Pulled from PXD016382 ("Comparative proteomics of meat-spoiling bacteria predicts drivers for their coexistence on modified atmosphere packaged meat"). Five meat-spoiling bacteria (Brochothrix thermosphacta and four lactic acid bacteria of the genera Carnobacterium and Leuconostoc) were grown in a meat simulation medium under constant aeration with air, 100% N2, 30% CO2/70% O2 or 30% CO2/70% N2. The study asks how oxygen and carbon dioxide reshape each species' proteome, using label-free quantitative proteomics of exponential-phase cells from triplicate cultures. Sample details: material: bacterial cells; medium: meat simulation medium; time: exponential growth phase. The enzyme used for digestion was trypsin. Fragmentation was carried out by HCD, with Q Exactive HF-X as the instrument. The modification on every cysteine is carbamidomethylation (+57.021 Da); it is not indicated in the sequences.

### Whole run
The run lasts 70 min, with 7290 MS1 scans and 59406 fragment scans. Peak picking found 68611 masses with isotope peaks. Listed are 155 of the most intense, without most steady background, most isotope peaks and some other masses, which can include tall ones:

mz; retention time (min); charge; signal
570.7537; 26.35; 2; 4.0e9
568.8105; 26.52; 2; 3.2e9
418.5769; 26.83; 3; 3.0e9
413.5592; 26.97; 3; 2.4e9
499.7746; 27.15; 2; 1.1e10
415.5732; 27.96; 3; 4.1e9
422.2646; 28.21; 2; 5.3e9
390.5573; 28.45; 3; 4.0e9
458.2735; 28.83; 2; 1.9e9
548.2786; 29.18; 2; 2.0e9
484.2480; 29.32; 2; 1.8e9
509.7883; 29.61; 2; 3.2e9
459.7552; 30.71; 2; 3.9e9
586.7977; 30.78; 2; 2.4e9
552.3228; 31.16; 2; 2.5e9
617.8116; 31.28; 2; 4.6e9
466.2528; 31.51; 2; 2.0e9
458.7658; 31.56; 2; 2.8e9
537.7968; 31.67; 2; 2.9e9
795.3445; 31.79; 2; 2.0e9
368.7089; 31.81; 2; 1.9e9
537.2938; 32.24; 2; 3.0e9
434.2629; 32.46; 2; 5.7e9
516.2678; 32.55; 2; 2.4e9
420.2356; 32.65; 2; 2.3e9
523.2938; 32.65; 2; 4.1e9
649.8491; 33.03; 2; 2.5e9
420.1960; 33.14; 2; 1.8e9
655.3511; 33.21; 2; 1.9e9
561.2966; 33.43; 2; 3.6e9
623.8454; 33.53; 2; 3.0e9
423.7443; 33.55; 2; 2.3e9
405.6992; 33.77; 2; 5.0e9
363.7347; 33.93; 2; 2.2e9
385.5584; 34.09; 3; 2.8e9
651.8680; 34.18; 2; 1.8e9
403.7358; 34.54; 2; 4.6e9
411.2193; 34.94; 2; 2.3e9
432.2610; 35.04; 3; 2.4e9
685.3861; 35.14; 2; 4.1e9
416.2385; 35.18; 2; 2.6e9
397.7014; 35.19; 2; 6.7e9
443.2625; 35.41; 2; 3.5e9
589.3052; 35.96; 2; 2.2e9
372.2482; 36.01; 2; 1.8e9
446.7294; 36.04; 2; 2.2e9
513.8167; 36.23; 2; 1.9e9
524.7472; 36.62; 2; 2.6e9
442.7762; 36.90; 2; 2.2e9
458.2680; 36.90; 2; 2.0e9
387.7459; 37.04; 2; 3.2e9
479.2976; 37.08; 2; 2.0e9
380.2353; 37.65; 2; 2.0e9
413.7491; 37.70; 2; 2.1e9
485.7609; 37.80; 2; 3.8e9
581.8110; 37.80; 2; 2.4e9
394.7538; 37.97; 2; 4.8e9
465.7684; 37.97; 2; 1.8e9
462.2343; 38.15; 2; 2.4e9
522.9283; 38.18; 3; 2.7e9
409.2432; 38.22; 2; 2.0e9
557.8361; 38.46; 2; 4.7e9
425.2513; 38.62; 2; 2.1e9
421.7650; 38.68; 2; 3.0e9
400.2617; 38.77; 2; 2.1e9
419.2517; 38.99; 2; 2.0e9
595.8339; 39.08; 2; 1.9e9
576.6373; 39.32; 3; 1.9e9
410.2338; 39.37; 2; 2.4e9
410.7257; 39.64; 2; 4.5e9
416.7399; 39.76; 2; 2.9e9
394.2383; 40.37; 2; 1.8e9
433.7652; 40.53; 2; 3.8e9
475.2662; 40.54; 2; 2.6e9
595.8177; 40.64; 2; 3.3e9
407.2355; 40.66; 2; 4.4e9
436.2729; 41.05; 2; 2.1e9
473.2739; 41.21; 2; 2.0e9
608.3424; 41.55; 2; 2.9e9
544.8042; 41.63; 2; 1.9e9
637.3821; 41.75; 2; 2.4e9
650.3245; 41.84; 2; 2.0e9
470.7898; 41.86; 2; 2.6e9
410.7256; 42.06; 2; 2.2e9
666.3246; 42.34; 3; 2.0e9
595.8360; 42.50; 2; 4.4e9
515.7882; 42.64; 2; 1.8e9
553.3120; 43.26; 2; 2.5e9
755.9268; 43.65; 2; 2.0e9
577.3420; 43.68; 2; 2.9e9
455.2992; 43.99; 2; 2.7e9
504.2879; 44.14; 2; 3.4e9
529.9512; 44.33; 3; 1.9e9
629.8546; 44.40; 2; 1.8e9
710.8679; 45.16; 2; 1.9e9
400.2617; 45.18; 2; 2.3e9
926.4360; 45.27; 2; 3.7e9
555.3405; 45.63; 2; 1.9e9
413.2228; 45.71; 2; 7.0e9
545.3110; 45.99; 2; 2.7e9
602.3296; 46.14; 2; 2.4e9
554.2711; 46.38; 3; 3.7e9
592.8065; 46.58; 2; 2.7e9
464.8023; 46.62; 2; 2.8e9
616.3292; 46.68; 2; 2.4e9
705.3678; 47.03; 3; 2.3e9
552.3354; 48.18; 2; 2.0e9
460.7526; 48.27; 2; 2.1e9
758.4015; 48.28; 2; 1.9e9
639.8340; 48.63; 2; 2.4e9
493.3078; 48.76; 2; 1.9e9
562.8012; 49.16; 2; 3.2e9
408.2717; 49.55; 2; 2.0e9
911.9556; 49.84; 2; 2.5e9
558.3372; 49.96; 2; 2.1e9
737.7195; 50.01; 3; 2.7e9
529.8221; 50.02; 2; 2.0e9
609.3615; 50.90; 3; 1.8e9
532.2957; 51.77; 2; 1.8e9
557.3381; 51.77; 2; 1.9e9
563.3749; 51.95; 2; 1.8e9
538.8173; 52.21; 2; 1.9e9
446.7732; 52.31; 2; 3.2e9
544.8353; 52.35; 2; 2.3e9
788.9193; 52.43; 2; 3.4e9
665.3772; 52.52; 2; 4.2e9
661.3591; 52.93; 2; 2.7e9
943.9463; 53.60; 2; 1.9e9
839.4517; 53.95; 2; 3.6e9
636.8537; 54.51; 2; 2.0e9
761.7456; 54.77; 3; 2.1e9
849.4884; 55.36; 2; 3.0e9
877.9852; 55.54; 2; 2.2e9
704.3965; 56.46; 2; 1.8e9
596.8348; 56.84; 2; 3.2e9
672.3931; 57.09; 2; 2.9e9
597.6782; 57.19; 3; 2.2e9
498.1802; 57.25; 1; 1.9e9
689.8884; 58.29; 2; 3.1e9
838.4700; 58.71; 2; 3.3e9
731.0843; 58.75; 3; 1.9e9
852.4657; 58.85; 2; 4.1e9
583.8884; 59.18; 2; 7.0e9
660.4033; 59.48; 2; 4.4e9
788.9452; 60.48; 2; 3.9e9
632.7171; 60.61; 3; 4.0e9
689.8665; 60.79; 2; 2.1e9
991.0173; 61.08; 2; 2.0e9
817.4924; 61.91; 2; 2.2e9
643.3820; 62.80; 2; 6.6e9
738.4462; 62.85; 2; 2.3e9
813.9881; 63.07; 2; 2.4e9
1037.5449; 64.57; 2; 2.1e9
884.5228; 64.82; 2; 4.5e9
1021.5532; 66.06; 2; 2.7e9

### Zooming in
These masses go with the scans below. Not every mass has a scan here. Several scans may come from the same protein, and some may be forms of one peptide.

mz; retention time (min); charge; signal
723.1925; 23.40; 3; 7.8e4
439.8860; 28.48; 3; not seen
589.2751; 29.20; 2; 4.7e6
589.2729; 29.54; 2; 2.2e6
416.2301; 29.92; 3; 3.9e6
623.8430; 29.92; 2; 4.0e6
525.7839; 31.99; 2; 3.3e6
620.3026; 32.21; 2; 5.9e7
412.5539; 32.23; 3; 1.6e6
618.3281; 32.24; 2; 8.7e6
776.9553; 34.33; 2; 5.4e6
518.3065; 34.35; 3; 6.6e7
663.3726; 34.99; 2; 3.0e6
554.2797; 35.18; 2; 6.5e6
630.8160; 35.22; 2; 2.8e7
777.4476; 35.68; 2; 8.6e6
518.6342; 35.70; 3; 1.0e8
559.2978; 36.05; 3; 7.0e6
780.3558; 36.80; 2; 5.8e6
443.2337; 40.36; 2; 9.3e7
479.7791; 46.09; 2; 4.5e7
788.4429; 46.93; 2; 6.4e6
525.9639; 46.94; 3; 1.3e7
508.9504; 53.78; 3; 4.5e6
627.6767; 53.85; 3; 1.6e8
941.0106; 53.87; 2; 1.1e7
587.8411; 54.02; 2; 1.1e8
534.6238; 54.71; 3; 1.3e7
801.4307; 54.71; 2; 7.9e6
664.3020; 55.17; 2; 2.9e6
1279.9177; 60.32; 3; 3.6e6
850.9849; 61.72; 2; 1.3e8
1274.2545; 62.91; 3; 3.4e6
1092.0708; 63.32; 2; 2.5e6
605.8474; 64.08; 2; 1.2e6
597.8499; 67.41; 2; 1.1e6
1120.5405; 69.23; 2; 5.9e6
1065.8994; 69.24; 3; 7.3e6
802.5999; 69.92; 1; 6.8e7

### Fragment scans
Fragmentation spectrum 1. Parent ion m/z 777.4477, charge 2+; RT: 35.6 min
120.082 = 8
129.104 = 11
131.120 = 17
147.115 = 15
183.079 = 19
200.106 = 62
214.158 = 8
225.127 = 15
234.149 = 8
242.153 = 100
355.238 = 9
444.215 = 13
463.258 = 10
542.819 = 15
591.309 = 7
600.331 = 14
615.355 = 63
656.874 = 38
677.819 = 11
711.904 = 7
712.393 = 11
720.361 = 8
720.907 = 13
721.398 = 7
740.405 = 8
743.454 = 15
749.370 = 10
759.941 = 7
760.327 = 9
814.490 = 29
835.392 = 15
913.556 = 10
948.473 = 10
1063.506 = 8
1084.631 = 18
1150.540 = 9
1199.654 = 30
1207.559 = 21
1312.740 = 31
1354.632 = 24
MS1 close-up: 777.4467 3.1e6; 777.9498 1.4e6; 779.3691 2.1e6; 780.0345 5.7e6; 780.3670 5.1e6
Fragment ions:
mz,ion
147.115,y1
615.355,y6
743.454,y7
814.490,y8
913.556,y9
1084.631,y11
542.819,y11^2
1199.654,y12
600.331,y12^2
1312.740,y13
656.874,y13^2
720.907,y14^2
242.153,b2
355.238,b3
740.405,b7
129.104,y1-H2O
711.904,y14-H2O^2
712.393,y14-NH3^2
225.127,b2-NH3
214.158,a2
Candidate peptides:
1. IQIN[+0.9840]GNVAKPSANVK (prob. 99%)
From: RQC P-site tRNA stabilizing factor (hslR, A0A1D2L6X0)

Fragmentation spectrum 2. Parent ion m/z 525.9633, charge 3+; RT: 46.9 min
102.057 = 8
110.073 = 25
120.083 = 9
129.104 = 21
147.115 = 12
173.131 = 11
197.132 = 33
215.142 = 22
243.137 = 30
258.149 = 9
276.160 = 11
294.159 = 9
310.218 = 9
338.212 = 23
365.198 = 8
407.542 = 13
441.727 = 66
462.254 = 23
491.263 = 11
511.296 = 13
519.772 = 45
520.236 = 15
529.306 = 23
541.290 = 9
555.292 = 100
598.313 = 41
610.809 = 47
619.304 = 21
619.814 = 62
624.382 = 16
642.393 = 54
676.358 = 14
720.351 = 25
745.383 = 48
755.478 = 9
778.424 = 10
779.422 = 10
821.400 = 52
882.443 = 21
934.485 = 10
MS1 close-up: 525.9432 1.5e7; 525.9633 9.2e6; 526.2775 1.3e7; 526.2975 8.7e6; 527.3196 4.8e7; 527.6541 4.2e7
Fragment ions:
mz,ion
147.115,y1
276.160,y2
520.236,y4
619.304,y5
720.351,y6
821.400,y7
934.485,y8
529.306,b5
642.393,b6
755.478,b7
129.104,y1-H2O
258.149,y2-H2O
511.296,b5-H2O
624.382,b6-H2O
102.057,Imm-E
Candidate peptides:
1. KALDTIITTVDEEK (prob. 99%)
From: Hydroxymethylglutaryl-CoA synthase (mvaS, A0A1D2L756)

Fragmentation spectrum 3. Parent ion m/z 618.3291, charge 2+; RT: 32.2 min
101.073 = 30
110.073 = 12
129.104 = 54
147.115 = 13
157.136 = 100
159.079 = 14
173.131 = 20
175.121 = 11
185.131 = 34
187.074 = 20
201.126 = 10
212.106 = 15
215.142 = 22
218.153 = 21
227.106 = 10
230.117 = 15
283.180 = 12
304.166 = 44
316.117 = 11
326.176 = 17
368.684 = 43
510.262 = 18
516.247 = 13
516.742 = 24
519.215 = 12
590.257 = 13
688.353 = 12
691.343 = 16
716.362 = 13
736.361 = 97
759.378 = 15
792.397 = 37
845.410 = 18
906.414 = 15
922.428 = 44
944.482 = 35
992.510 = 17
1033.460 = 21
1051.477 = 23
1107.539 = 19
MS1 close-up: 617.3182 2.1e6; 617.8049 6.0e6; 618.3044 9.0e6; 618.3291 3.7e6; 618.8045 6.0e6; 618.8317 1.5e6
Fragment ions:
mz,ion
175.121,y1
304.166,y2
516.247,y4
716.362,y6
845.410,y7
944.482,y8
1107.539,y9
Candidate peptides:
1. KYVESIPDER (prob. 99%)
From: Trehalose operon repressor (treR, A0A1D2K5J6)

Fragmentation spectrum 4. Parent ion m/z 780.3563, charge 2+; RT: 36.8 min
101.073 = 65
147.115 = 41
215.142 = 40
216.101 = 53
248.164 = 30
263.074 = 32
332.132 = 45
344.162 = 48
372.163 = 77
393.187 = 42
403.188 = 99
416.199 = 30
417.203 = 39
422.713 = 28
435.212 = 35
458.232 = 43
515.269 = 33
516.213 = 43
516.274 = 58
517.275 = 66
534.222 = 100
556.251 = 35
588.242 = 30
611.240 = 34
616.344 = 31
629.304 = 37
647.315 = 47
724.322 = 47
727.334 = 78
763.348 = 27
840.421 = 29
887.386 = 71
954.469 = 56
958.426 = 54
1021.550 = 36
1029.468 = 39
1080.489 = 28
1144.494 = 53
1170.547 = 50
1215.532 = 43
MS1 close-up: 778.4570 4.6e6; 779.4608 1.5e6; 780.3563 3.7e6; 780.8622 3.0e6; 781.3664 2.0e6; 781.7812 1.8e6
Fragment ions:
mz,ion
147.115,y1
248.164,y2
727.334,y6
840.421,y7
954.469,y8
1170.547,y10
372.163,b3-H2O
588.242,b5-H2O
215.142,a2
Candidate peptides:
1. ELM[+15.9949]DTNLSDNYTK (prob. 99%)
From: Trehalose operon repressor (treR, A0A1D2K5J6)

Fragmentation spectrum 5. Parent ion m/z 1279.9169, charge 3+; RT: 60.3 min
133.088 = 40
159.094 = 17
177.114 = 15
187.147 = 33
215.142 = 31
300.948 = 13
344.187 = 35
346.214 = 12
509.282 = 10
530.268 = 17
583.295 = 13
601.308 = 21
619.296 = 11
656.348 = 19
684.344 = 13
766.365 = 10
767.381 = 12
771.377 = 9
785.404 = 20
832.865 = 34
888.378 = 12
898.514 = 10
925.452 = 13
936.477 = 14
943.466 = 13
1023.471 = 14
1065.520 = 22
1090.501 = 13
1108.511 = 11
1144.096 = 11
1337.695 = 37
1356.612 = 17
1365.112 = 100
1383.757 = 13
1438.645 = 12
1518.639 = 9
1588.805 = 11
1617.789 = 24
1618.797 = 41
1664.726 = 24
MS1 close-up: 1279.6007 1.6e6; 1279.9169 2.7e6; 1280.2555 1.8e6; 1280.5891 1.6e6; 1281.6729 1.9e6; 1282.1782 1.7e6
Fragment ions:
mz,ion
346.214,y3
509.282,y4
656.348,y5
771.377,y6
1023.471,y8
1664.726,y13
832.865,y13^2
1365.112,y22^2
1438.645,y23^2
215.142,b2
344.187,b3
530.268,b4
601.308,b5
1108.511,b10
888.378,y14-H2O^2
1356.612,y22-NH3^2
583.295,b5-H2O
684.344,b6-H2O
785.404,b7-H2O
943.466,b9-H2O
1090.501,b10-H2O
187.147,a2
619.296,internal PPFYN
766.365,internal PPFYNF
159.094,Imm-W
Candidate peptides:
1. TLEWATTSAM[+15.9949]PPFYNFAVEPEWNDHDDFYAQK with an M+1 precursor (prob. 90%)
From: Quinol oxidase subunit 1 (qoxB, A0A1D2KGB1)

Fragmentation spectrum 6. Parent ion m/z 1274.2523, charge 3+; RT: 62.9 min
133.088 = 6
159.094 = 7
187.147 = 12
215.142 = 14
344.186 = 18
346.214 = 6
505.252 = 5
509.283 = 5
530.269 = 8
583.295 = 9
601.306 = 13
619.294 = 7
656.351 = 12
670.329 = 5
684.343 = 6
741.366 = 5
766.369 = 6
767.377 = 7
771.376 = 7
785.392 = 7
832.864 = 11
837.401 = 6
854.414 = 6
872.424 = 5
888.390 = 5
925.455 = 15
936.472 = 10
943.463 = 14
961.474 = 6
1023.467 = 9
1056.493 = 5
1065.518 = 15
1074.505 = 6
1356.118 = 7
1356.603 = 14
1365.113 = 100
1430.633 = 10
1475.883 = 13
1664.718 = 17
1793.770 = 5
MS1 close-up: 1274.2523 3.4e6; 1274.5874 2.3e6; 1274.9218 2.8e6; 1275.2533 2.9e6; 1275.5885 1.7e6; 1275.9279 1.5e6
Fragment ions:
mz,ion
346.214,y3
509.283,y4
656.351,y5
771.376,y6
1023.467,y8
1664.718,y13
832.864,y13^2
1793.770,y14
1365.113,y22^2
1430.633,y23^2
215.142,b2
344.186,b3
530.269,b4
601.306,b5
961.474,b9
888.390,y14-H2O^2
1356.118,y22-H2O^2
1356.603,y22-NH3^2
583.295,b5-H2O
684.343,b6-H2O
785.392,b7-H2O
872.424,b8-H2O
943.463,b9-H2O
1074.505,b10-H2O
187.147,a2
505.252,internal PPFY
619.294,internal PPFYN
766.369,internal PPFYNF
159.094,Imm-W
Candidate peptides:
1. TLEWATTSAMPPFYNFAVEPEWNDHDDFYAQK (prob. 90%)
From: Quinol oxidase subunit 1 (qoxB, A0A1D2KGB1)

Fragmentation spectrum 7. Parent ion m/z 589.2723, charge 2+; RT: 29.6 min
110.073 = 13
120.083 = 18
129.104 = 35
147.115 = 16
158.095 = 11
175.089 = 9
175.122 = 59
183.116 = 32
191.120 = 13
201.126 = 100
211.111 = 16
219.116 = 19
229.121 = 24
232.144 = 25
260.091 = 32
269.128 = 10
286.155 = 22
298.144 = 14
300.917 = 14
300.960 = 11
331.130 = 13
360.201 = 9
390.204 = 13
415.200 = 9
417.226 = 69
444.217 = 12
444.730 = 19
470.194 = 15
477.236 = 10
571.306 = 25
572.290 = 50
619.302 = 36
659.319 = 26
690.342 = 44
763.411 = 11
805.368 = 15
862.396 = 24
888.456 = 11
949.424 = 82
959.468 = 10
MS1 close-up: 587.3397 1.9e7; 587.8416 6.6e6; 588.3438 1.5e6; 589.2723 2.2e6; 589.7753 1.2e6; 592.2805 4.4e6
Fragment ions:
mz,ion
175.122,y1
232.144,y2
360.201,y3
417.226,y4
619.302,y5
690.342,y6
805.368,y7
862.396,y8
949.424,y9
229.121,b2
158.095,y1-NH3
211.111,b2-H2O
298.144,b3-H2O
470.194,b5-H2O
201.126,a2
260.091,internal SGD
331.130,internal SGDA
Candidate peptides:
1. EVSGDAW[+15.9949]GQGR (prob. 90%)
From: Quinol oxidase subunit 1 (qoxB, A0A1D2KGB1)

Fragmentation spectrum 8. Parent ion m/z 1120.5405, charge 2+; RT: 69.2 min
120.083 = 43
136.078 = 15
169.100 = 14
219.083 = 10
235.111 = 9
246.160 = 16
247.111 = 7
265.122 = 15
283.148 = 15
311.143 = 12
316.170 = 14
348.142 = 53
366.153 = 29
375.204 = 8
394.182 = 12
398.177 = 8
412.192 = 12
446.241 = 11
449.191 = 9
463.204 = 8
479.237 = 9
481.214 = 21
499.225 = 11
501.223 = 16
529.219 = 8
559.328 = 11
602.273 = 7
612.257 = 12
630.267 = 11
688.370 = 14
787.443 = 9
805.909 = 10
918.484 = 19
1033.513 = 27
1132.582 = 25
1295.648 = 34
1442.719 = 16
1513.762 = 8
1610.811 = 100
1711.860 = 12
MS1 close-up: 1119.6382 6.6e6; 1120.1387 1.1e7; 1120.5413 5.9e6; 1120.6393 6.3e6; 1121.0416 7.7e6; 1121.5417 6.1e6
Fragment ions:
mz,ion
246.160,y2
375.204,y3
446.241,y4
559.328,y5
688.370,y6
787.443,y7
918.484,y8
1033.513,y9
1132.582,y10
1295.648,y11
1442.719,y12
1513.762,y13
1610.811,y14
805.909,y14^2
1711.860,y15
219.083,b2
366.153,b3
529.219,b4
630.267,b5
348.142,b3-H2O
612.257,b5-H2O
501.223,a4
602.273,a5
169.100,internal PA
235.111,internal SF
247.111,internal YT-H2O
265.122,internal YT
283.148,internal FY-CO
311.143,internal FY
316.170,internal PAF
394.182,internal FYT-H2O
398.177,internal SFY
412.192,internal FYT
479.237,internal PAFY
499.225,internal SFYT
120.083,Imm-F
136.078,Imm-Y
Candidate peptides:
1. MSFYTPAFYVDMVELAEAR (prob. 99%)
From: Hydroxymethylglutaryl-CoA synthase (mvaS, A0A1D2L756)

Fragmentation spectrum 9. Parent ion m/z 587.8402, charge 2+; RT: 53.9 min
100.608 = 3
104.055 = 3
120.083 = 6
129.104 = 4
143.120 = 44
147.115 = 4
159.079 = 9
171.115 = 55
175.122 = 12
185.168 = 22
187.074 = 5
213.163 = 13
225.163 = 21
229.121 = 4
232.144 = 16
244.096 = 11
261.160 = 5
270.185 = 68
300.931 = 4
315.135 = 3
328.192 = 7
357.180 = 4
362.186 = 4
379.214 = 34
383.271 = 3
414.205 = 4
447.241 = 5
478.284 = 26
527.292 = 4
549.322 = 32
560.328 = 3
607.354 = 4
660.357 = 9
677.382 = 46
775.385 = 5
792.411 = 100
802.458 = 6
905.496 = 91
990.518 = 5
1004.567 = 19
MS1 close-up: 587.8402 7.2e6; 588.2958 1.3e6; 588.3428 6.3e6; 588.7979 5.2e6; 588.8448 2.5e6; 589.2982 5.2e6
Fragment ions:
mz,ion
175.122,y1
232.144,y2
379.214,y3
478.284,y4
549.322,y5
677.382,y6
792.411,y7
905.496,y8
1004.567,y9
171.115,b2
270.185,b3
383.271,b4
362.186,y3-NH3
660.357,y6-NH3
775.385,y7-NH3
143.120,a2
185.168,internal LV-CO
213.163,internal LV
229.121,internal LD
315.135,internal DQA
328.192,internal VLD
357.180,internal LDQ
414.205,internal DQAV
120.083,Imm-F
Candidate peptides:
1. GLVLDQAVFGR (prob. 99%)
From: Lipid II isoglutaminyl synthase (glutamine-hydrolyzing) subunit MurT (murT, A0A1D2LSK5)
Likely interfering peptide: DAGMELLWNK, charge 2, m/z 588.80; its peaks: y1 147.115, b2 187.074, b3 244.096, y2 261.160, y3 447.241, y4 560.328, y6 802.458, y8 990.518

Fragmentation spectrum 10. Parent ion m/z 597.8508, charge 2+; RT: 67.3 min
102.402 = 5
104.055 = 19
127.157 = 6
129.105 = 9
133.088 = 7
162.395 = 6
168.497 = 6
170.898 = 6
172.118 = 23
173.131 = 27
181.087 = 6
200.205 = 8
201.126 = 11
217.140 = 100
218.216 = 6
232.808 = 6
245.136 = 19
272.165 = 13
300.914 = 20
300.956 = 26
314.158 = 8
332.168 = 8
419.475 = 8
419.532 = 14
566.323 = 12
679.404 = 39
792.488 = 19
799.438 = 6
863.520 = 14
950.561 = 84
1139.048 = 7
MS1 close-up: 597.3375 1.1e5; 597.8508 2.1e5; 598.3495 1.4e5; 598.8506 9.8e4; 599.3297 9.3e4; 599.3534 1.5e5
Fragment ions:
mz,ion
566.323,y4
679.404,y5
792.488,y6
863.520,y7
950.561,y8
245.136,b2
332.168,b3
314.158,b3-H2O
217.140,a2
173.131,internal IS-CO
201.126,internal IS
272.165,internal ISA
104.055,Imm-M
Candidate peptides:
1. MISAIIMLFR (prob. 99%)
From: Quinol oxidase subunit 1 (qoxB, A0A1D2KGB1)

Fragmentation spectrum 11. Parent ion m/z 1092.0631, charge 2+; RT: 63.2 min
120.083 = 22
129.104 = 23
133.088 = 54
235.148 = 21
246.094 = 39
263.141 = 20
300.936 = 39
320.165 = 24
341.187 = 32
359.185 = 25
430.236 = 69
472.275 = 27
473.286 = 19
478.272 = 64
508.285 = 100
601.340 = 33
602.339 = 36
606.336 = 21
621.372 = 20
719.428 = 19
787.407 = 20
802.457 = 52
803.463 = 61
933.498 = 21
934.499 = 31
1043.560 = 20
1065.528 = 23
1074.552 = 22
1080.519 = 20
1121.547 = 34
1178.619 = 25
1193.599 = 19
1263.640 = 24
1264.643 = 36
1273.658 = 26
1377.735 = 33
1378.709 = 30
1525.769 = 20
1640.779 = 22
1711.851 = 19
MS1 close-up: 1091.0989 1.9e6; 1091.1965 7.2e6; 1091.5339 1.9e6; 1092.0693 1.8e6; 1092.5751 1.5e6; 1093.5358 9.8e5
Fragment ions:
mz,ion
508.285,y4
621.372,y5
1065.528,y8
1178.619,y9
1378.709,y11
1525.769,y12
1640.779,y13
1711.851,y14
472.275,b5
129.104,y1-H2O
341.187,b4-H2O
787.407,b8-H2O
120.083,Imm-F
Candidate peptides:
1. TGLSLADFEALCFHLPYTK (prob. 90%)
From: Hydroxymethylglutaryl-CoA synthase (mvaS, A0A1D2L756)

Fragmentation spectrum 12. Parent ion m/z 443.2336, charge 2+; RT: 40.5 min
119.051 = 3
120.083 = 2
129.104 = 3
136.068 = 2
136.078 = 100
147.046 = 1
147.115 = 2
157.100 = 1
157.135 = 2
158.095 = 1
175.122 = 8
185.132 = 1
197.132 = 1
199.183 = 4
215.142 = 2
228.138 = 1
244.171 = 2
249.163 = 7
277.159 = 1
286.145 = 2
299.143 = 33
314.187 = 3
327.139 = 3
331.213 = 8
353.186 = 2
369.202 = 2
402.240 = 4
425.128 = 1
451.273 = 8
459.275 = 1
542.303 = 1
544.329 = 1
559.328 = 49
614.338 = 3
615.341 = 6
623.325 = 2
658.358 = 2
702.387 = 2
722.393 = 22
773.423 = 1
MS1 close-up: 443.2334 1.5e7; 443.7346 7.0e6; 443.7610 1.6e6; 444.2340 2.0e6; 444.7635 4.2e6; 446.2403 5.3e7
Fragment ions:
mz,ion
175.122,y1
331.213,y3
559.328,y5
722.393,y6
327.139,b2
158.095,y1-NH3
314.187,y3-NH3
542.303,y5-NH3
353.186,y6-NH3^2
299.143,a2
129.104,internal GV-CO
157.100,internal GV
286.145,internal DLG
136.078,Imm-Y
Candidate peptides:
1. YYDLGVR (prob. 50%)
From: Lipid II isoglutaminyl synthase (glutamine-hydrolyzing) subunit MurT (murT, A0A1D2LSK5), if the peptide is right

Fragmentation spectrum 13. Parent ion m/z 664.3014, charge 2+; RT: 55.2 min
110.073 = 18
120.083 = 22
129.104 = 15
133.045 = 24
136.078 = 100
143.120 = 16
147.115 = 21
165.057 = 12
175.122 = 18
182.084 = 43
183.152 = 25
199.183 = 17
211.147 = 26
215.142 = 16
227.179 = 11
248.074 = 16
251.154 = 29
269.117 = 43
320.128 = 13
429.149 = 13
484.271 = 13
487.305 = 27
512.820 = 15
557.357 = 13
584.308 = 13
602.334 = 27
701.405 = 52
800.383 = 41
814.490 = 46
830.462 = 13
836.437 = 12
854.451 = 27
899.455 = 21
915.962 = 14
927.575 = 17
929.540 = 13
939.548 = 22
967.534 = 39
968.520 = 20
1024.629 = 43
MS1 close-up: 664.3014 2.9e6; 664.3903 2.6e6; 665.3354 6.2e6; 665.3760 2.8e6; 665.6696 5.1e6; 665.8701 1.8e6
Fragment ions:
mz,ion
182.084,y1
269.117,y2
429.149,y3
251.154,b2
584.308,b4
800.383,b6
899.455,b7
110.073,Imm-H
120.083,Imm-F
133.045,Imm-C(cam)
136.078,Imm-Y
Candidate peptides:
1. HLFWTDVCSY (prob. 99%)
From: dUTP diphosphatase (dut, A0A1D2K4F2)

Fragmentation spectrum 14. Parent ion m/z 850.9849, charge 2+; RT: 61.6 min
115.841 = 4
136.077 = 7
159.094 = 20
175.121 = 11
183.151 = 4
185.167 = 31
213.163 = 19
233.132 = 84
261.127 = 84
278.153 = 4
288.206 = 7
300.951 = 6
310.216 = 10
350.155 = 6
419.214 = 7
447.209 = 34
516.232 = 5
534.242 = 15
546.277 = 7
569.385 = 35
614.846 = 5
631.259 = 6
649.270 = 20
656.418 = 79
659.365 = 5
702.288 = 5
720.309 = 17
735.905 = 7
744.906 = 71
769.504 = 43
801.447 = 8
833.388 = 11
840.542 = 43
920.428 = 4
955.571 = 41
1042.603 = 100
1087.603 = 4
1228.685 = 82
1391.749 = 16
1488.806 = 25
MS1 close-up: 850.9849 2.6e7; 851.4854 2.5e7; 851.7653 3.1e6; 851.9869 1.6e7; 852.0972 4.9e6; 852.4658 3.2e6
Fragment ions:
mz,ion
175.121,y1
288.206,y2
569.385,y5
656.418,y6
769.504,y7
840.542,y8
955.571,y9
1042.603,y10
1228.685,y11
614.846,y11^2
1391.749,y12
1488.806,y13
744.906,y13^2
801.447,y14^2
213.163,b2
310.216,b3
659.365,b5
735.905,y13-H2O^2
185.167,a2
233.132,internal PY-CO
261.127,internal PY
350.155,internal YW
447.209,internal PYW
534.242,internal PYWS
649.270,internal PYWSD
720.309,internal PYWSDA
136.077,Imm-Y
159.094,Imm-W
Candidate peptides:
1. VLPYWSDAISPALLR (prob. 99%)
From: 2,3-bisphosphoglycerate-dependent phosphoglycerate mutase (gpmA, A0A1D2LKI9)

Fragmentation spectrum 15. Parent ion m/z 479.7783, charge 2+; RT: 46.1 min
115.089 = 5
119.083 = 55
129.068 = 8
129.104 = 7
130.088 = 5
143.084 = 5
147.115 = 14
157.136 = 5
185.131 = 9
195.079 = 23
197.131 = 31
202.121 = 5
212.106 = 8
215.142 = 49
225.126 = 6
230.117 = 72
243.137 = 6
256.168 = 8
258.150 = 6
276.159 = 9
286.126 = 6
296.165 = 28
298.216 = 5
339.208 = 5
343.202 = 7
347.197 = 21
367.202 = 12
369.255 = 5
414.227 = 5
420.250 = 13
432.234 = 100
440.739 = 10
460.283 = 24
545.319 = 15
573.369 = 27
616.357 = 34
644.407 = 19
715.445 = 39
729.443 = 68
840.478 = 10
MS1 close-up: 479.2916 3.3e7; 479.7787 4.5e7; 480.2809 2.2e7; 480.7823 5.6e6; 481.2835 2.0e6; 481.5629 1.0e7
Fragment ions:
mz,ion
147.115,y1
432.234,y4
545.319,y5
616.357,y6
729.443,y7
230.117,b2
343.202,b3
129.104,y1-H2O
130.088,y1-NH3
840.478,y8-NH3
212.106,b2-H2O
202.121,a2
157.136,internal LA-CO
185.131,internal LA
286.126,internal PGM
298.216,internal LAL
339.208,internal ALPG
Candidate peptides:
1. TQLALPGMK (prob. 99%)
From: Quinol oxidase subunit 1 (qoxB, A0A1D2KGB1)
Likely interfering peptide: EIAALLAEK, charge 2, m/z 479.29; its peaks: b2 243.137, y2 276.159, y3 347.197, y4 460.283, y5 573.369, y6 644.407, y7 715.445

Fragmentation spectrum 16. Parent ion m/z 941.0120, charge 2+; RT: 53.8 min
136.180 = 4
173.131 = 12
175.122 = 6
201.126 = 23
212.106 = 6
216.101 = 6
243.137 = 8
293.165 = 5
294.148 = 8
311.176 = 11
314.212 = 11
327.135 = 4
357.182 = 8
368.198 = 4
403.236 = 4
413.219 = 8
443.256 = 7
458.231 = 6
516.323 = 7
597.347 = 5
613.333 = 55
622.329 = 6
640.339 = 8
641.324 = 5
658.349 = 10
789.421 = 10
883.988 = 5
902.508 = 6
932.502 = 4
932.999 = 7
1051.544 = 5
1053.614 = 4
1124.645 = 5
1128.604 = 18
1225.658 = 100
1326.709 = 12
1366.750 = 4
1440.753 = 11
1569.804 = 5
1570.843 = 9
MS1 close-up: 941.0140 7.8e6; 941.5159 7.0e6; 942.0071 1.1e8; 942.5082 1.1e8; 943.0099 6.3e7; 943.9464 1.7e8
Fragment ions:
mz,ion
413.219,y3
597.347,y5
1053.614,y9
1124.645,y10
1366.750,y12
1570.843,y14
883.988,y16^2
212.106,b2
311.176,b3
368.198,b4
293.165,b3-H2O
294.148,b3-NH3
932.502,p-NH3^2
932.999,p-NH3^2+i
Candidate peptides:
1. NPVGFNQAIETIALHEK (prob. 99%)
From: Lipid II isoglutaminyl synthase (glutamine-hydrolyzing) subunit MurT (murT, A0A1D2LSK5)
Likely interfering peptide: TVLENTPPELSADIIDR, charge 2, m/z 942.01; its peaks: y1 175.122, b2 201.126, b3 314.212, y3 403.236, b4 443.256, y4 516.323, b6 658.349, y7 789.421, y8 902.508, y10 1128.604, y11 1225.658, y12 1326.709, y13 1440.753, y14 1569.804

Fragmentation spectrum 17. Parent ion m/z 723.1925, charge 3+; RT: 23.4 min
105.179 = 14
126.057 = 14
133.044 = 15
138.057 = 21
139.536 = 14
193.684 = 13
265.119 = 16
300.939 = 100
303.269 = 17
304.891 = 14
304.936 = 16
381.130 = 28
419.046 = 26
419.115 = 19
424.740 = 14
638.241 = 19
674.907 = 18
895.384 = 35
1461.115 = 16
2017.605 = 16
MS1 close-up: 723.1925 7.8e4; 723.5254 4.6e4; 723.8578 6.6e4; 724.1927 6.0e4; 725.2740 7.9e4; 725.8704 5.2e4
Fragment ions: -
Candidate peptides: none found

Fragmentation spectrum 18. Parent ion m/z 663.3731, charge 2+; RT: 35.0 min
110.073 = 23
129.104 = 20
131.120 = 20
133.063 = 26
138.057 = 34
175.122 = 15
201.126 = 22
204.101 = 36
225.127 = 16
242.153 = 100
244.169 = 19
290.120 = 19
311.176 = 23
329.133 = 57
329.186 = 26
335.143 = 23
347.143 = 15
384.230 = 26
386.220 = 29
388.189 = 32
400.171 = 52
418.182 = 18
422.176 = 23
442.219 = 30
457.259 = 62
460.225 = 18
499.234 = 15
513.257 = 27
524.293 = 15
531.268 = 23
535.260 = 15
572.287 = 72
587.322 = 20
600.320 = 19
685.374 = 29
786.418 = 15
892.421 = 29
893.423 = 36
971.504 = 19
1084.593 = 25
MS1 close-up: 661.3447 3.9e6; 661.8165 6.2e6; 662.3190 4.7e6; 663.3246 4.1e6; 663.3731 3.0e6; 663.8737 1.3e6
Compared with scan 1, the neutral mass is about 228.15 Da lighter. Shared peaks include that scan's b2. Moved by the same mass: that scan's y12 to 971.504 (y10 here), y13 to 1084.593 (y11 here).
Fragment ions:
mz,ion
133.063,y1
204.101,y2
388.189,y4
587.322,y6
971.504,y10
1084.593,y11
242.153,b2
225.127,b2-NH3
384.230,internal AKPS
Candidate peptides:
1. IQINGNVAKPSAN (prob. 99%)
From: RQC P-site tRNA stabilizing factor (hslR, A0A1D2L6X0)

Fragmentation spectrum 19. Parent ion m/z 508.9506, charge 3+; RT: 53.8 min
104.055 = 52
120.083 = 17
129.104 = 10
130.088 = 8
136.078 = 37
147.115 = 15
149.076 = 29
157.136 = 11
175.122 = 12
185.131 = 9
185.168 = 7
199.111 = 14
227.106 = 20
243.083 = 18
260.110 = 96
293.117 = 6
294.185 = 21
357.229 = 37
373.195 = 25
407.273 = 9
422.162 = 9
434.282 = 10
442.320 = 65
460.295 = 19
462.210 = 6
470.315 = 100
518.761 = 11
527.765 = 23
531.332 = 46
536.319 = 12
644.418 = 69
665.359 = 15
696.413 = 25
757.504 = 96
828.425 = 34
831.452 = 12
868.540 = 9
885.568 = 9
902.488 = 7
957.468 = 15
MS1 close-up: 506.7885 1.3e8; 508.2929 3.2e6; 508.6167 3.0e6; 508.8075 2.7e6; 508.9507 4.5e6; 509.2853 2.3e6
Fragment ions:
mz,ion
147.115,y1
294.185,y2
407.273,y3
536.319,y4
665.359,y5
828.425,y6
957.468,y7
527.765,y8^2
357.229,b3
470.315,b4
696.413,b6
129.104,y1-H2O
130.088,y1-NH3
518.761,y8-H2O^2
442.320,a4
422.162,internal EYE
120.083,Imm-F
136.078,Imm-Y
Candidate peptides:
1. RLSIPEYEELFK with an M+1 precursor (prob. 99%)
From: Hydroxymethylglutaryl-CoA synthase (mvaS, A0A1D2L756)

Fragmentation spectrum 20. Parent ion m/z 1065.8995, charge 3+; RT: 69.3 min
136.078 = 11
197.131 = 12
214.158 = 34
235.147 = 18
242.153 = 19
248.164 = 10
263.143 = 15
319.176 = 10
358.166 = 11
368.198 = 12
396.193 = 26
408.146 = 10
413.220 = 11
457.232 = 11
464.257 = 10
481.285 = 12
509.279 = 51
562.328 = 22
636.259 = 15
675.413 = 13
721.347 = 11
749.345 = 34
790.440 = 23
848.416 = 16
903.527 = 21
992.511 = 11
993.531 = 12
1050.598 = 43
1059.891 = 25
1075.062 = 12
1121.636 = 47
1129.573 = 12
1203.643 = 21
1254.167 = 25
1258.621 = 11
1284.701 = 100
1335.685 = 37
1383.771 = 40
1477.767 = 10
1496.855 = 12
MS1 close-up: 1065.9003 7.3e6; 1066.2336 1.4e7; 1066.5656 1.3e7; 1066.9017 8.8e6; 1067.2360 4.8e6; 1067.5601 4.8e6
Fragment ions:
mz,ion
319.176,y3
992.511,y9
1129.573,y10
1258.621,y11
993.531,y18^2
1075.062,y19^2
1203.643,y22^2
1254.167,y23^2
1335.685,y24^2
1477.767,y27^2
242.153,b2
413.220,b4
396.193,b4-NH3
509.279,b5-NH3
214.158,a2
1059.891,p-H2O^3
136.078,Imm-Y
Candidate peptides:
1. QIGNIYTGSLYLGLMSLLEHQTTLTEGSR (prob. 90%)
From: Hydroxymethylglutaryl-CoA synthase (mvaS, A0A1D2L756)

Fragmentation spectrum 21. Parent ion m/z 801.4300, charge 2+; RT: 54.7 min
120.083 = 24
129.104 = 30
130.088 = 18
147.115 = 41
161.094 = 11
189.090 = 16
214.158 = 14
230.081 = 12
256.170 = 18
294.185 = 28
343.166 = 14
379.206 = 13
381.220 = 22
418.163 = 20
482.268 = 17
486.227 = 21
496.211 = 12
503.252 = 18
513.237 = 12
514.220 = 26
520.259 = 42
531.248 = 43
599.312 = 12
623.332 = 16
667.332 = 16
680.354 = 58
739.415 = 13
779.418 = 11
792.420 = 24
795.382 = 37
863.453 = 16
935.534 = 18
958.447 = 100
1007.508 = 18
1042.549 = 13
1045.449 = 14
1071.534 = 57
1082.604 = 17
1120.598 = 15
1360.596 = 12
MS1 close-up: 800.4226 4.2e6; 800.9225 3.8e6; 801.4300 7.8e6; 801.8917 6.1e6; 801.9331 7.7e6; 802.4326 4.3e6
Fragment ions:
mz,ion
147.115,y1
294.185,y2
381.220,y3
482.268,y4
739.415,y7
935.534,y9
1082.604,y10
520.259,b4
667.332,b5
863.453,b7
1007.508,b9
1120.598,b10
129.104,y1-H2O
130.088,y1-NH3
792.420,p-H2O^2
120.083,Imm-F
Candidate peptides:
1. TRFDFPVSGLTSFK (prob. 99%)
From: Trehalose operon repressor (treR, A0A1D2K5J6)

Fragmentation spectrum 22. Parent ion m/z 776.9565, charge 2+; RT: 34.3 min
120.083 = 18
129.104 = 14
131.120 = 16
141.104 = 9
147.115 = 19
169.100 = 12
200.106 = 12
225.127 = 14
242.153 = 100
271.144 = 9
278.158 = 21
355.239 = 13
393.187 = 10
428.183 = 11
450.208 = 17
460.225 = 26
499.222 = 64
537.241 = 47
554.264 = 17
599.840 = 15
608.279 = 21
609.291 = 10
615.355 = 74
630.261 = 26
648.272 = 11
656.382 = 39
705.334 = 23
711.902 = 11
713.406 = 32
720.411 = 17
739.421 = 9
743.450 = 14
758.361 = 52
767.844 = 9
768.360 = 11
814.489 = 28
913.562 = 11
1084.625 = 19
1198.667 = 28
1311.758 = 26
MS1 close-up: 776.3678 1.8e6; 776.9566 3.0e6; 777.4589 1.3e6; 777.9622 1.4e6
Relative to scan 1, this peptide measures about 0.98 Da lighter. Recurring here: that scan's b2, b3, y1, y6, y7, y8, y9 and y11. Moved by the same mass, divided by the ion's charge: scan 1's b7 to 739.421, y12 to 1198.667, y12^2 to 599.840, y13 to 1311.758, y13^2 to 656.382.
Fragment ions:
mz,ion
147.115,y1
615.355,y6
743.450,y7
814.489,y8
913.562,y9
1084.625,y11
1198.667,y12
599.840,y12^2
1311.758,y13
656.382,y13^2
720.411,y14^2
242.153,b2
355.239,b3
739.421,b7
129.104,y1-H2O
711.902,y14-NH3^2
225.127,b2-NH3
271.144,internal GNV
Candidate peptides:
1. IQINGNVAKPSANVK (prob. 99%)
From: RQC P-site tRNA stabilizing factor (hslR, A0A1D2L6X0)

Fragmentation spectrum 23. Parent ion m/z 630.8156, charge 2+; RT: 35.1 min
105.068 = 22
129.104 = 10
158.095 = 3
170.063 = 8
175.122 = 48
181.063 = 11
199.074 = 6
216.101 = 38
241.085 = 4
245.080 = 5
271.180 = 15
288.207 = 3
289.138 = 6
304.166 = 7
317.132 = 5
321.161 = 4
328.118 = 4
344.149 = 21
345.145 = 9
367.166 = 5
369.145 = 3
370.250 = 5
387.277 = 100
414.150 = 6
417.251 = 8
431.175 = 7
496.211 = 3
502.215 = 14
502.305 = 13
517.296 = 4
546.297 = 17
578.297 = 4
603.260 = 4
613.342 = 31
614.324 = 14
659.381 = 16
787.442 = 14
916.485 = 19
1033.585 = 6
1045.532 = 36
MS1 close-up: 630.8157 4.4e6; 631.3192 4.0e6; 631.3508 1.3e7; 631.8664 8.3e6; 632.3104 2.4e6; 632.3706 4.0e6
Fragment ions:
mz,ion
175.122,y1
304.166,y2
417.251,y3
546.297,y4
659.381,y5
787.442,y6
916.485,y7
1045.532,y8
216.101,b2
345.145,b3
158.095,y1-NH3
578.297,y9-H2O^2
199.074,b2-NH3
328.118,b3-NH3
Candidate peptides:
1. SQEEQIEIER (prob. 99%)
From: Putative iron-sulfur scaffold protein (BTBSAS_220035, A0A2X0QWM5)

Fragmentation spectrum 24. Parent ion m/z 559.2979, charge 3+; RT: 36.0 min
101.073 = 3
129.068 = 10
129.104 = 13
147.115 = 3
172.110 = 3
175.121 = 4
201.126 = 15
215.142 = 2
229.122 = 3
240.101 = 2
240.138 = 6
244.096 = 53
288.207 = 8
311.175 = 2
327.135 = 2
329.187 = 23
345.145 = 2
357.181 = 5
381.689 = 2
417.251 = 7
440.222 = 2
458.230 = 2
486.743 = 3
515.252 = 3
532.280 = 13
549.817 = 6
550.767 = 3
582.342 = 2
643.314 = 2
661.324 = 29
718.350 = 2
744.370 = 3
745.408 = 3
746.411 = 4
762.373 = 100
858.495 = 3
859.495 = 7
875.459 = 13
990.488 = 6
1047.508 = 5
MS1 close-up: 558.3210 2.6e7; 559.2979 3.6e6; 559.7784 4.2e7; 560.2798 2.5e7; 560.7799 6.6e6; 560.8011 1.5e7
Fragment ions:
mz,ion
147.115,y1
357.181,b3
201.126,y2-NH3
240.101,b2-H2O
329.187,a3
Candidate peptides:
1. EQVEQLKDPEYVAK (prob. 60%)
From: Putative septum formation initiator DivIC (BTBSAS_60011, A0A1D2M0B4), if the peptide is right

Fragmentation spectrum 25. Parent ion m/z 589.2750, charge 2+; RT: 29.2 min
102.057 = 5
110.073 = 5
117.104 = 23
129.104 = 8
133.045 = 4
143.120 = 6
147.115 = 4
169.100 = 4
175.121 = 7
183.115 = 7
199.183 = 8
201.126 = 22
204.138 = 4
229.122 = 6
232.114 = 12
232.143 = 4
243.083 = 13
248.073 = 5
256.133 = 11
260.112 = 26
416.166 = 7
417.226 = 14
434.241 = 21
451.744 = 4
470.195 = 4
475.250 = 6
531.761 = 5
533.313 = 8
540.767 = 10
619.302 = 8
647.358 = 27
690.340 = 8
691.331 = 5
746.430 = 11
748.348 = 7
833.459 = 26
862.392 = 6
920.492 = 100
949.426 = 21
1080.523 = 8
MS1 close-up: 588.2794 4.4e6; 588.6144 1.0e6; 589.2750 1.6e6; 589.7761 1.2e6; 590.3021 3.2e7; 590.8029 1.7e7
Same precursor as scan 7 and at about the same time. The peaks in common include scan 7's b2, y1, y2, y4, y5, y6, y8 and y9.
Fragment ions:
mz,ion
175.121,y1
232.143,y2
417.226,y4
619.302,y5
690.340,y6
862.392,y8
949.426,y9
229.122,b2
470.195,b5-H2O
102.057,a1
201.126,a2
Candidate peptides:
1. EVSGDAW[+15.9949]GQGR (prob. 90%)
From: Quinol oxidase subunit 1 (qoxB, A0A1D2KGB1)

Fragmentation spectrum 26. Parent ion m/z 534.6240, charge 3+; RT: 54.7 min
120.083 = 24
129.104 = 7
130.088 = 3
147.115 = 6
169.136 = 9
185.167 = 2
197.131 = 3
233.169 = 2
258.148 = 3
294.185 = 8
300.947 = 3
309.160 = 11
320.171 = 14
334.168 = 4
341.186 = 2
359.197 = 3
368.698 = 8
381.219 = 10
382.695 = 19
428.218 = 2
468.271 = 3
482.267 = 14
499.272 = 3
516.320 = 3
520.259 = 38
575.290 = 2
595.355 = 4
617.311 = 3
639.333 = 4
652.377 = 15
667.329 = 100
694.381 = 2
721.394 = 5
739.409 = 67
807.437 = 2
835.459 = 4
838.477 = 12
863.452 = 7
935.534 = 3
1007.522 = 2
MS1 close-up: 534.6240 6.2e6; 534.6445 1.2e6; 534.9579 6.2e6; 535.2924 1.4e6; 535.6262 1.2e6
Same neutral mass as scan 21, at another charge and at about the same time. Recurring here: scan 21's b5, b7, y1, y2, y3, y4, y7 and y9.
Fragment ions:
mz,ion
147.115,y1
294.185,y2
381.219,y3
482.267,y4
595.355,y5
652.377,y6
739.409,y7
838.477,y8
935.534,y9
468.271,y9^2
520.259,b4
667.329,b5
334.168,b5^2
382.695,b6^2
863.452,b7
129.104,y1-H2O
130.088,y1-NH3
721.394,y7-H2O
639.333,a5
835.459,a7
169.136,internal PV-CO
197.131,internal PV
258.148,internal SGL
341.186,internal PVSG
359.197,internal SGLT
120.083,Imm-F
Candidate peptides:
1. TRFDFPVSGLTSFK (prob. 99%)
From: Trehalose operon repressor (treR, A0A1D2K5J6)

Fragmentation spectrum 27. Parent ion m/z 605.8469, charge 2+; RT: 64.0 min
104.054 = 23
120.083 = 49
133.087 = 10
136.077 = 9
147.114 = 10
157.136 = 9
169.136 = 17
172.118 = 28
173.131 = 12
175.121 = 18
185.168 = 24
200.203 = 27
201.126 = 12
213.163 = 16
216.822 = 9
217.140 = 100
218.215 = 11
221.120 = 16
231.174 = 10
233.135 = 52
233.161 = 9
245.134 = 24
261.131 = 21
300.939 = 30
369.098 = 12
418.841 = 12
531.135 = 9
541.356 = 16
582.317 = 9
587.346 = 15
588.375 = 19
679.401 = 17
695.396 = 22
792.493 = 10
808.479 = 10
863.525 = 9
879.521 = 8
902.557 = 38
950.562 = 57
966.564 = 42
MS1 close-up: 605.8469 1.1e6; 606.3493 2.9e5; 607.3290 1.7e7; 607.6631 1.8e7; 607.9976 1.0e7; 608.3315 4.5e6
Against scan 10, this peptide measures about 15.99 Da heavier. Recurring here: scan 10's b2. Moved by the same mass: that scan's y4 to 582.317, y5 to 695.396, y6 to 808.479, y7 to 879.521, y8 to 966.564.
Fragment ions:
mz,ion
175.121,y1
582.317,y4
695.396,y5
808.479,y6
879.521,y7
966.564,y8
245.134,b2
902.557,y8-CH4SO
217.140,a2
104.054,Imm-M
120.083,Imm-F
Candidate peptides:
1. MISAIIM[+15.9949]LFR (prob. 90%)
2. M[+15.9949]ISAIIMLFR (prob. 5%)
Too few site-determining ions to place the modification firmly.
From: Quinol oxidase subunit 1 (qoxB, A0A1D2KGB1)

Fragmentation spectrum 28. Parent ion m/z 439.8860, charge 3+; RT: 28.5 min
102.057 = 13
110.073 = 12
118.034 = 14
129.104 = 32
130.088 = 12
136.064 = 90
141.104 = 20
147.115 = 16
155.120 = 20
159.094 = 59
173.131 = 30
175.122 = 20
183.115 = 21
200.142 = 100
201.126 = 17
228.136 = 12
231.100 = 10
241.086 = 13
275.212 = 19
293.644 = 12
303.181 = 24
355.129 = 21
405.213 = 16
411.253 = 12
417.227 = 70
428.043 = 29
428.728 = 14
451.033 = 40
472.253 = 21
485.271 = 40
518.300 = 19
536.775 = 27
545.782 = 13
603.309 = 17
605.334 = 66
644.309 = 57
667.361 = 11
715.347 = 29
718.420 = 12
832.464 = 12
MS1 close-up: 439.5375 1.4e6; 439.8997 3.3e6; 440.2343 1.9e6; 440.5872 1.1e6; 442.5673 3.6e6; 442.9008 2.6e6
Fragment ions:
mz,ion
175.122,y1
417.227,y4
603.309,y5
472.253,b4
644.309,b6
715.347,b7
293.644,y5-NH3^2
102.057,Imm-E
159.094,Imm-W
Candidate peptides:
1. REVSGDAWGQGR (prob. 90%)
From: Quinol oxidase subunit 1 (qoxB, A0A1D2KGB1)
Likely interfering peptide: NIEENISNEKK, charge 3, m/z 439.90; its peaks: y1 147.115, b2 228.136, y2 275.212, y4 518.300, y5 605.334, y6 718.420, y7 832.464

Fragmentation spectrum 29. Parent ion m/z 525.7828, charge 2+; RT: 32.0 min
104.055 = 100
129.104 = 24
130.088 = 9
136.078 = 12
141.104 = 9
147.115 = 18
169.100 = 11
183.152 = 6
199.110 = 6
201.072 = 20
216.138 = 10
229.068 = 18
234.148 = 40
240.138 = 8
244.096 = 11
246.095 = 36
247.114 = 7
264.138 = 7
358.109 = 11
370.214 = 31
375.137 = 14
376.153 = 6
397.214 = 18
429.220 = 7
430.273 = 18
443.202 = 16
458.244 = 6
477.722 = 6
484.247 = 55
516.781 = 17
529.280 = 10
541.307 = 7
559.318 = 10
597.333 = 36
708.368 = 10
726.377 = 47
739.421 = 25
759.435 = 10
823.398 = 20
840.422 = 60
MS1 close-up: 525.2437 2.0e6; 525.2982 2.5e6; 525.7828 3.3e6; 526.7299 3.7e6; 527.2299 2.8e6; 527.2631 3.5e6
Fragment ions:
mz,ion
147.115,y1
234.148,y2
430.273,y4
559.318,y5
759.435,y7
129.104,y1-H2O
130.088,y1-NH3
216.138,y2-H2O
541.307,y5-H2O
376.153,b3-NH3
264.138,a2
516.781,p-H2O^2
136.078,Imm-Y
Candidate peptides:
1. QYTVEPVSK (prob. 99%)
From: Trehalose operon repressor (treR, A0A1D2K5J6)
Likely interfering peptide: AAPAPIAPGER, charge 2, m/z 525.30; its peaks: b3 240.138, y4 458.244, y5 529.280, y7 739.421

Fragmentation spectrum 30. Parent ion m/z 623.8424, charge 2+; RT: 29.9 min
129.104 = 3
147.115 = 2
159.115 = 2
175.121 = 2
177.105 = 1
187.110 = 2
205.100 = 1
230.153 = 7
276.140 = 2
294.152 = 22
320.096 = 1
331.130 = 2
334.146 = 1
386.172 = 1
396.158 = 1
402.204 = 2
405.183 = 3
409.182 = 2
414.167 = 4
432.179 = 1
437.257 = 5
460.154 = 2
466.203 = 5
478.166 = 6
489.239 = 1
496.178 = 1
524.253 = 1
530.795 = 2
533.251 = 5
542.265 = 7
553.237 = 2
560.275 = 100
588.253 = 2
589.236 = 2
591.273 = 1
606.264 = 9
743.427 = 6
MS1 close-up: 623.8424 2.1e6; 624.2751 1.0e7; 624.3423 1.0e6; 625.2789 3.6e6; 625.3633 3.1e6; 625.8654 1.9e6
Fragment ions:
mz,ion
147.115,y1
743.427,y6
205.100,b2
334.146,b3
405.183,b4
129.104,y1-H2O
177.105,a2
Candidate peptides:
1. GFEAVPTQNRK (prob. 90%)
From: dUTP diphosphatase (dut, A0A1D2K4F2)

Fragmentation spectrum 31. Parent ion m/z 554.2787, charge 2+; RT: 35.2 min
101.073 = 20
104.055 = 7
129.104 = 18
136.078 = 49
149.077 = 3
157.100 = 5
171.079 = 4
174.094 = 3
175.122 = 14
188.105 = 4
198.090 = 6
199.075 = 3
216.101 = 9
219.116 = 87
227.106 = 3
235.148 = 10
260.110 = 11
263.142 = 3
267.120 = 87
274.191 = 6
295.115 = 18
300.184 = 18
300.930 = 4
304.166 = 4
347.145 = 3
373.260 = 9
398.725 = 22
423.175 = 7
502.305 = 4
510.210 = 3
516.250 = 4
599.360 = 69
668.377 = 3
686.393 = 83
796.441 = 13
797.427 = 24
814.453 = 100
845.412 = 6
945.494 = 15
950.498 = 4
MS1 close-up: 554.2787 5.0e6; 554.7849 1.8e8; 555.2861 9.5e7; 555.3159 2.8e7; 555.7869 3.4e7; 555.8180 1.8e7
Compared with scan 3, the neutral mass is about 128.10 Da lighter. Shared peaks include that scan's y1, y2, y4 and y7.
Fragment ions:
mz,ion
175.122,y1
304.166,y2
516.250,y4
845.412,y7
263.142,b2
235.148,a2
136.078,Imm-Y
Candidate peptides:
1. YVESIPDER (prob. 90%)
From: Trehalose operon repressor (treR, A0A1D2K5J6)

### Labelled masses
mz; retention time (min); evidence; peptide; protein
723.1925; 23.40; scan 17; unknown; -
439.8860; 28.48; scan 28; REVSGDAWGQGR; qoxB
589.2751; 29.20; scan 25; EVSGDAW[+15.9949]GQGR; qoxB
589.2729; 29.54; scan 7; EVSGDAW[+15.9949]GQGR; qoxB
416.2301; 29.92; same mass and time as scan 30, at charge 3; GFEAVPTQNRK; dut
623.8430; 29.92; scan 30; GFEAVPTQNRK; dut
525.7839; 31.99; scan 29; QYTVEPVSK; treR
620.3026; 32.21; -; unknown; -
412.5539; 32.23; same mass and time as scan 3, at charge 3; KYVESIPDER; treR
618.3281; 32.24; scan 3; KYVESIPDER; treR
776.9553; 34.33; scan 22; IQINGNVAKPSANVK; hslR
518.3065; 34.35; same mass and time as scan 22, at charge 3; IQINGNVAKPSANVK; hslR
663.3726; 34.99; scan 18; IQINGNVAKPSAN; hslR
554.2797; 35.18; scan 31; YVESIPDER; treR
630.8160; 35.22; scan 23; SQEEQIEIER; Putative iron-sulfur scaffold protein (A0A2X0QWM5)
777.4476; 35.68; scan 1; IQIN[+0.9840]GNVAKPSANVK; hslR
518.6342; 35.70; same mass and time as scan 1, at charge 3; IQIN[+0.9840]GNVAKPSANVK; hslR
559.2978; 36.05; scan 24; EQVEQLKDPEYVAK (uncertain); Putative septum formation initiator DivIC (A0A1D2M0B4), if the peptide is right
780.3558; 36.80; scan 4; ELM[+15.9949]DTNLSDNYTK; treR
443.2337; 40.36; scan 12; YYDLGVR (uncertain); murT, if the peptide is right
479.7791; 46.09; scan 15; TQLALPGMK; qoxB
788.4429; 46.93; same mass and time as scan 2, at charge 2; KALDTIITTVDEEK; mvaS
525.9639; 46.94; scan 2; KALDTIITTVDEEK; mvaS
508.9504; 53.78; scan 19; RLSIPEYEELFK with an M+1 precursor; mvaS
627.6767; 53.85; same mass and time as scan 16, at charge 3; NPVGFNQAIETIALHEK; murT
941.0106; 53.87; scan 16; NPVGFNQAIETIALHEK; murT
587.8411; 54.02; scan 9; GLVLDQAVFGR; murT
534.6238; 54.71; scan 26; TRFDFPVSGLTSFK; treR
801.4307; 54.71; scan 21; TRFDFPVSGLTSFK; treR
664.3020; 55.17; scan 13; HLFWTDVCSY; dut
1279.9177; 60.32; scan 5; TLEWATTSAM[+15.9949]PPFYNFAVEPEWNDHDDFYAQK with an M+1 precursor; qoxB
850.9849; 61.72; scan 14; VLPYWSDAISPALLR; gpmA
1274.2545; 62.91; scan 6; TLEWATTSAMPPFYNFAVEPEWNDHDDFYAQK; qoxB
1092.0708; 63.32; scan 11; TGLSLADFEALCFHLPYTK; mvaS
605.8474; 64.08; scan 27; MISAIIM[+15.9949]LFR (site uncertain); qoxB
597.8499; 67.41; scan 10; MISAIIMLFR; qoxB
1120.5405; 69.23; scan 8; MSFYTPAFYVDMVELAEAR; mvaS
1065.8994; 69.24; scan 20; QIGNIYTGSLYLGLMSLLEHQTTLTEGSR; mvaS
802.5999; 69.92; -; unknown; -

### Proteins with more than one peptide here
- Scans 1, 18 and 22: 2 peptides of RQC P-site tRNA stabilizing factor (hslR, A0A1D2L6X0). These scans cover residues 32-46 of its 85 residues.
- Scans 2, 8, 11, 19 and 20: 5 peptides of Hydroxymethylglutaryl-CoA synthase (mvaS, A0A1D2L756). These scans cover residues 8-26, 220-238, 242-255, 272-300 and 341-352 of its 388 residues.
- Scans 3, 4, 21, 26, 29 and 31: 5 peptides of Trehalose operon repressor (treR, A0A1D2K5J6). These scans cover residues 73-99, 148-157 and 180-188 of its 239 residues.
- Scans 5, 6, 7, 10, 15, 25, 27 and 28: 5 peptides of Quinol oxidase subunit 1 (qoxB, A0A1D2KGB1). These scans cover residues 64-73, 83-91 and 525-568 of its 663 residues.
- Scans 9 and 16: 2 peptides of Lipid II isoglutaminyl synthase (glutamine-hydrolyzing) subunit MurT (murT, A0A1D2LSK5). These scans cover residues 296-306 and 324-340 of its 448 residues. Scan 12 may belong here too.
- Scans 13 and 30: 2 peptides of dUTP diphosphatase (dut, A0A1D2K4F2). These scans cover residues 5-15 and 50-59 of its 154 residues.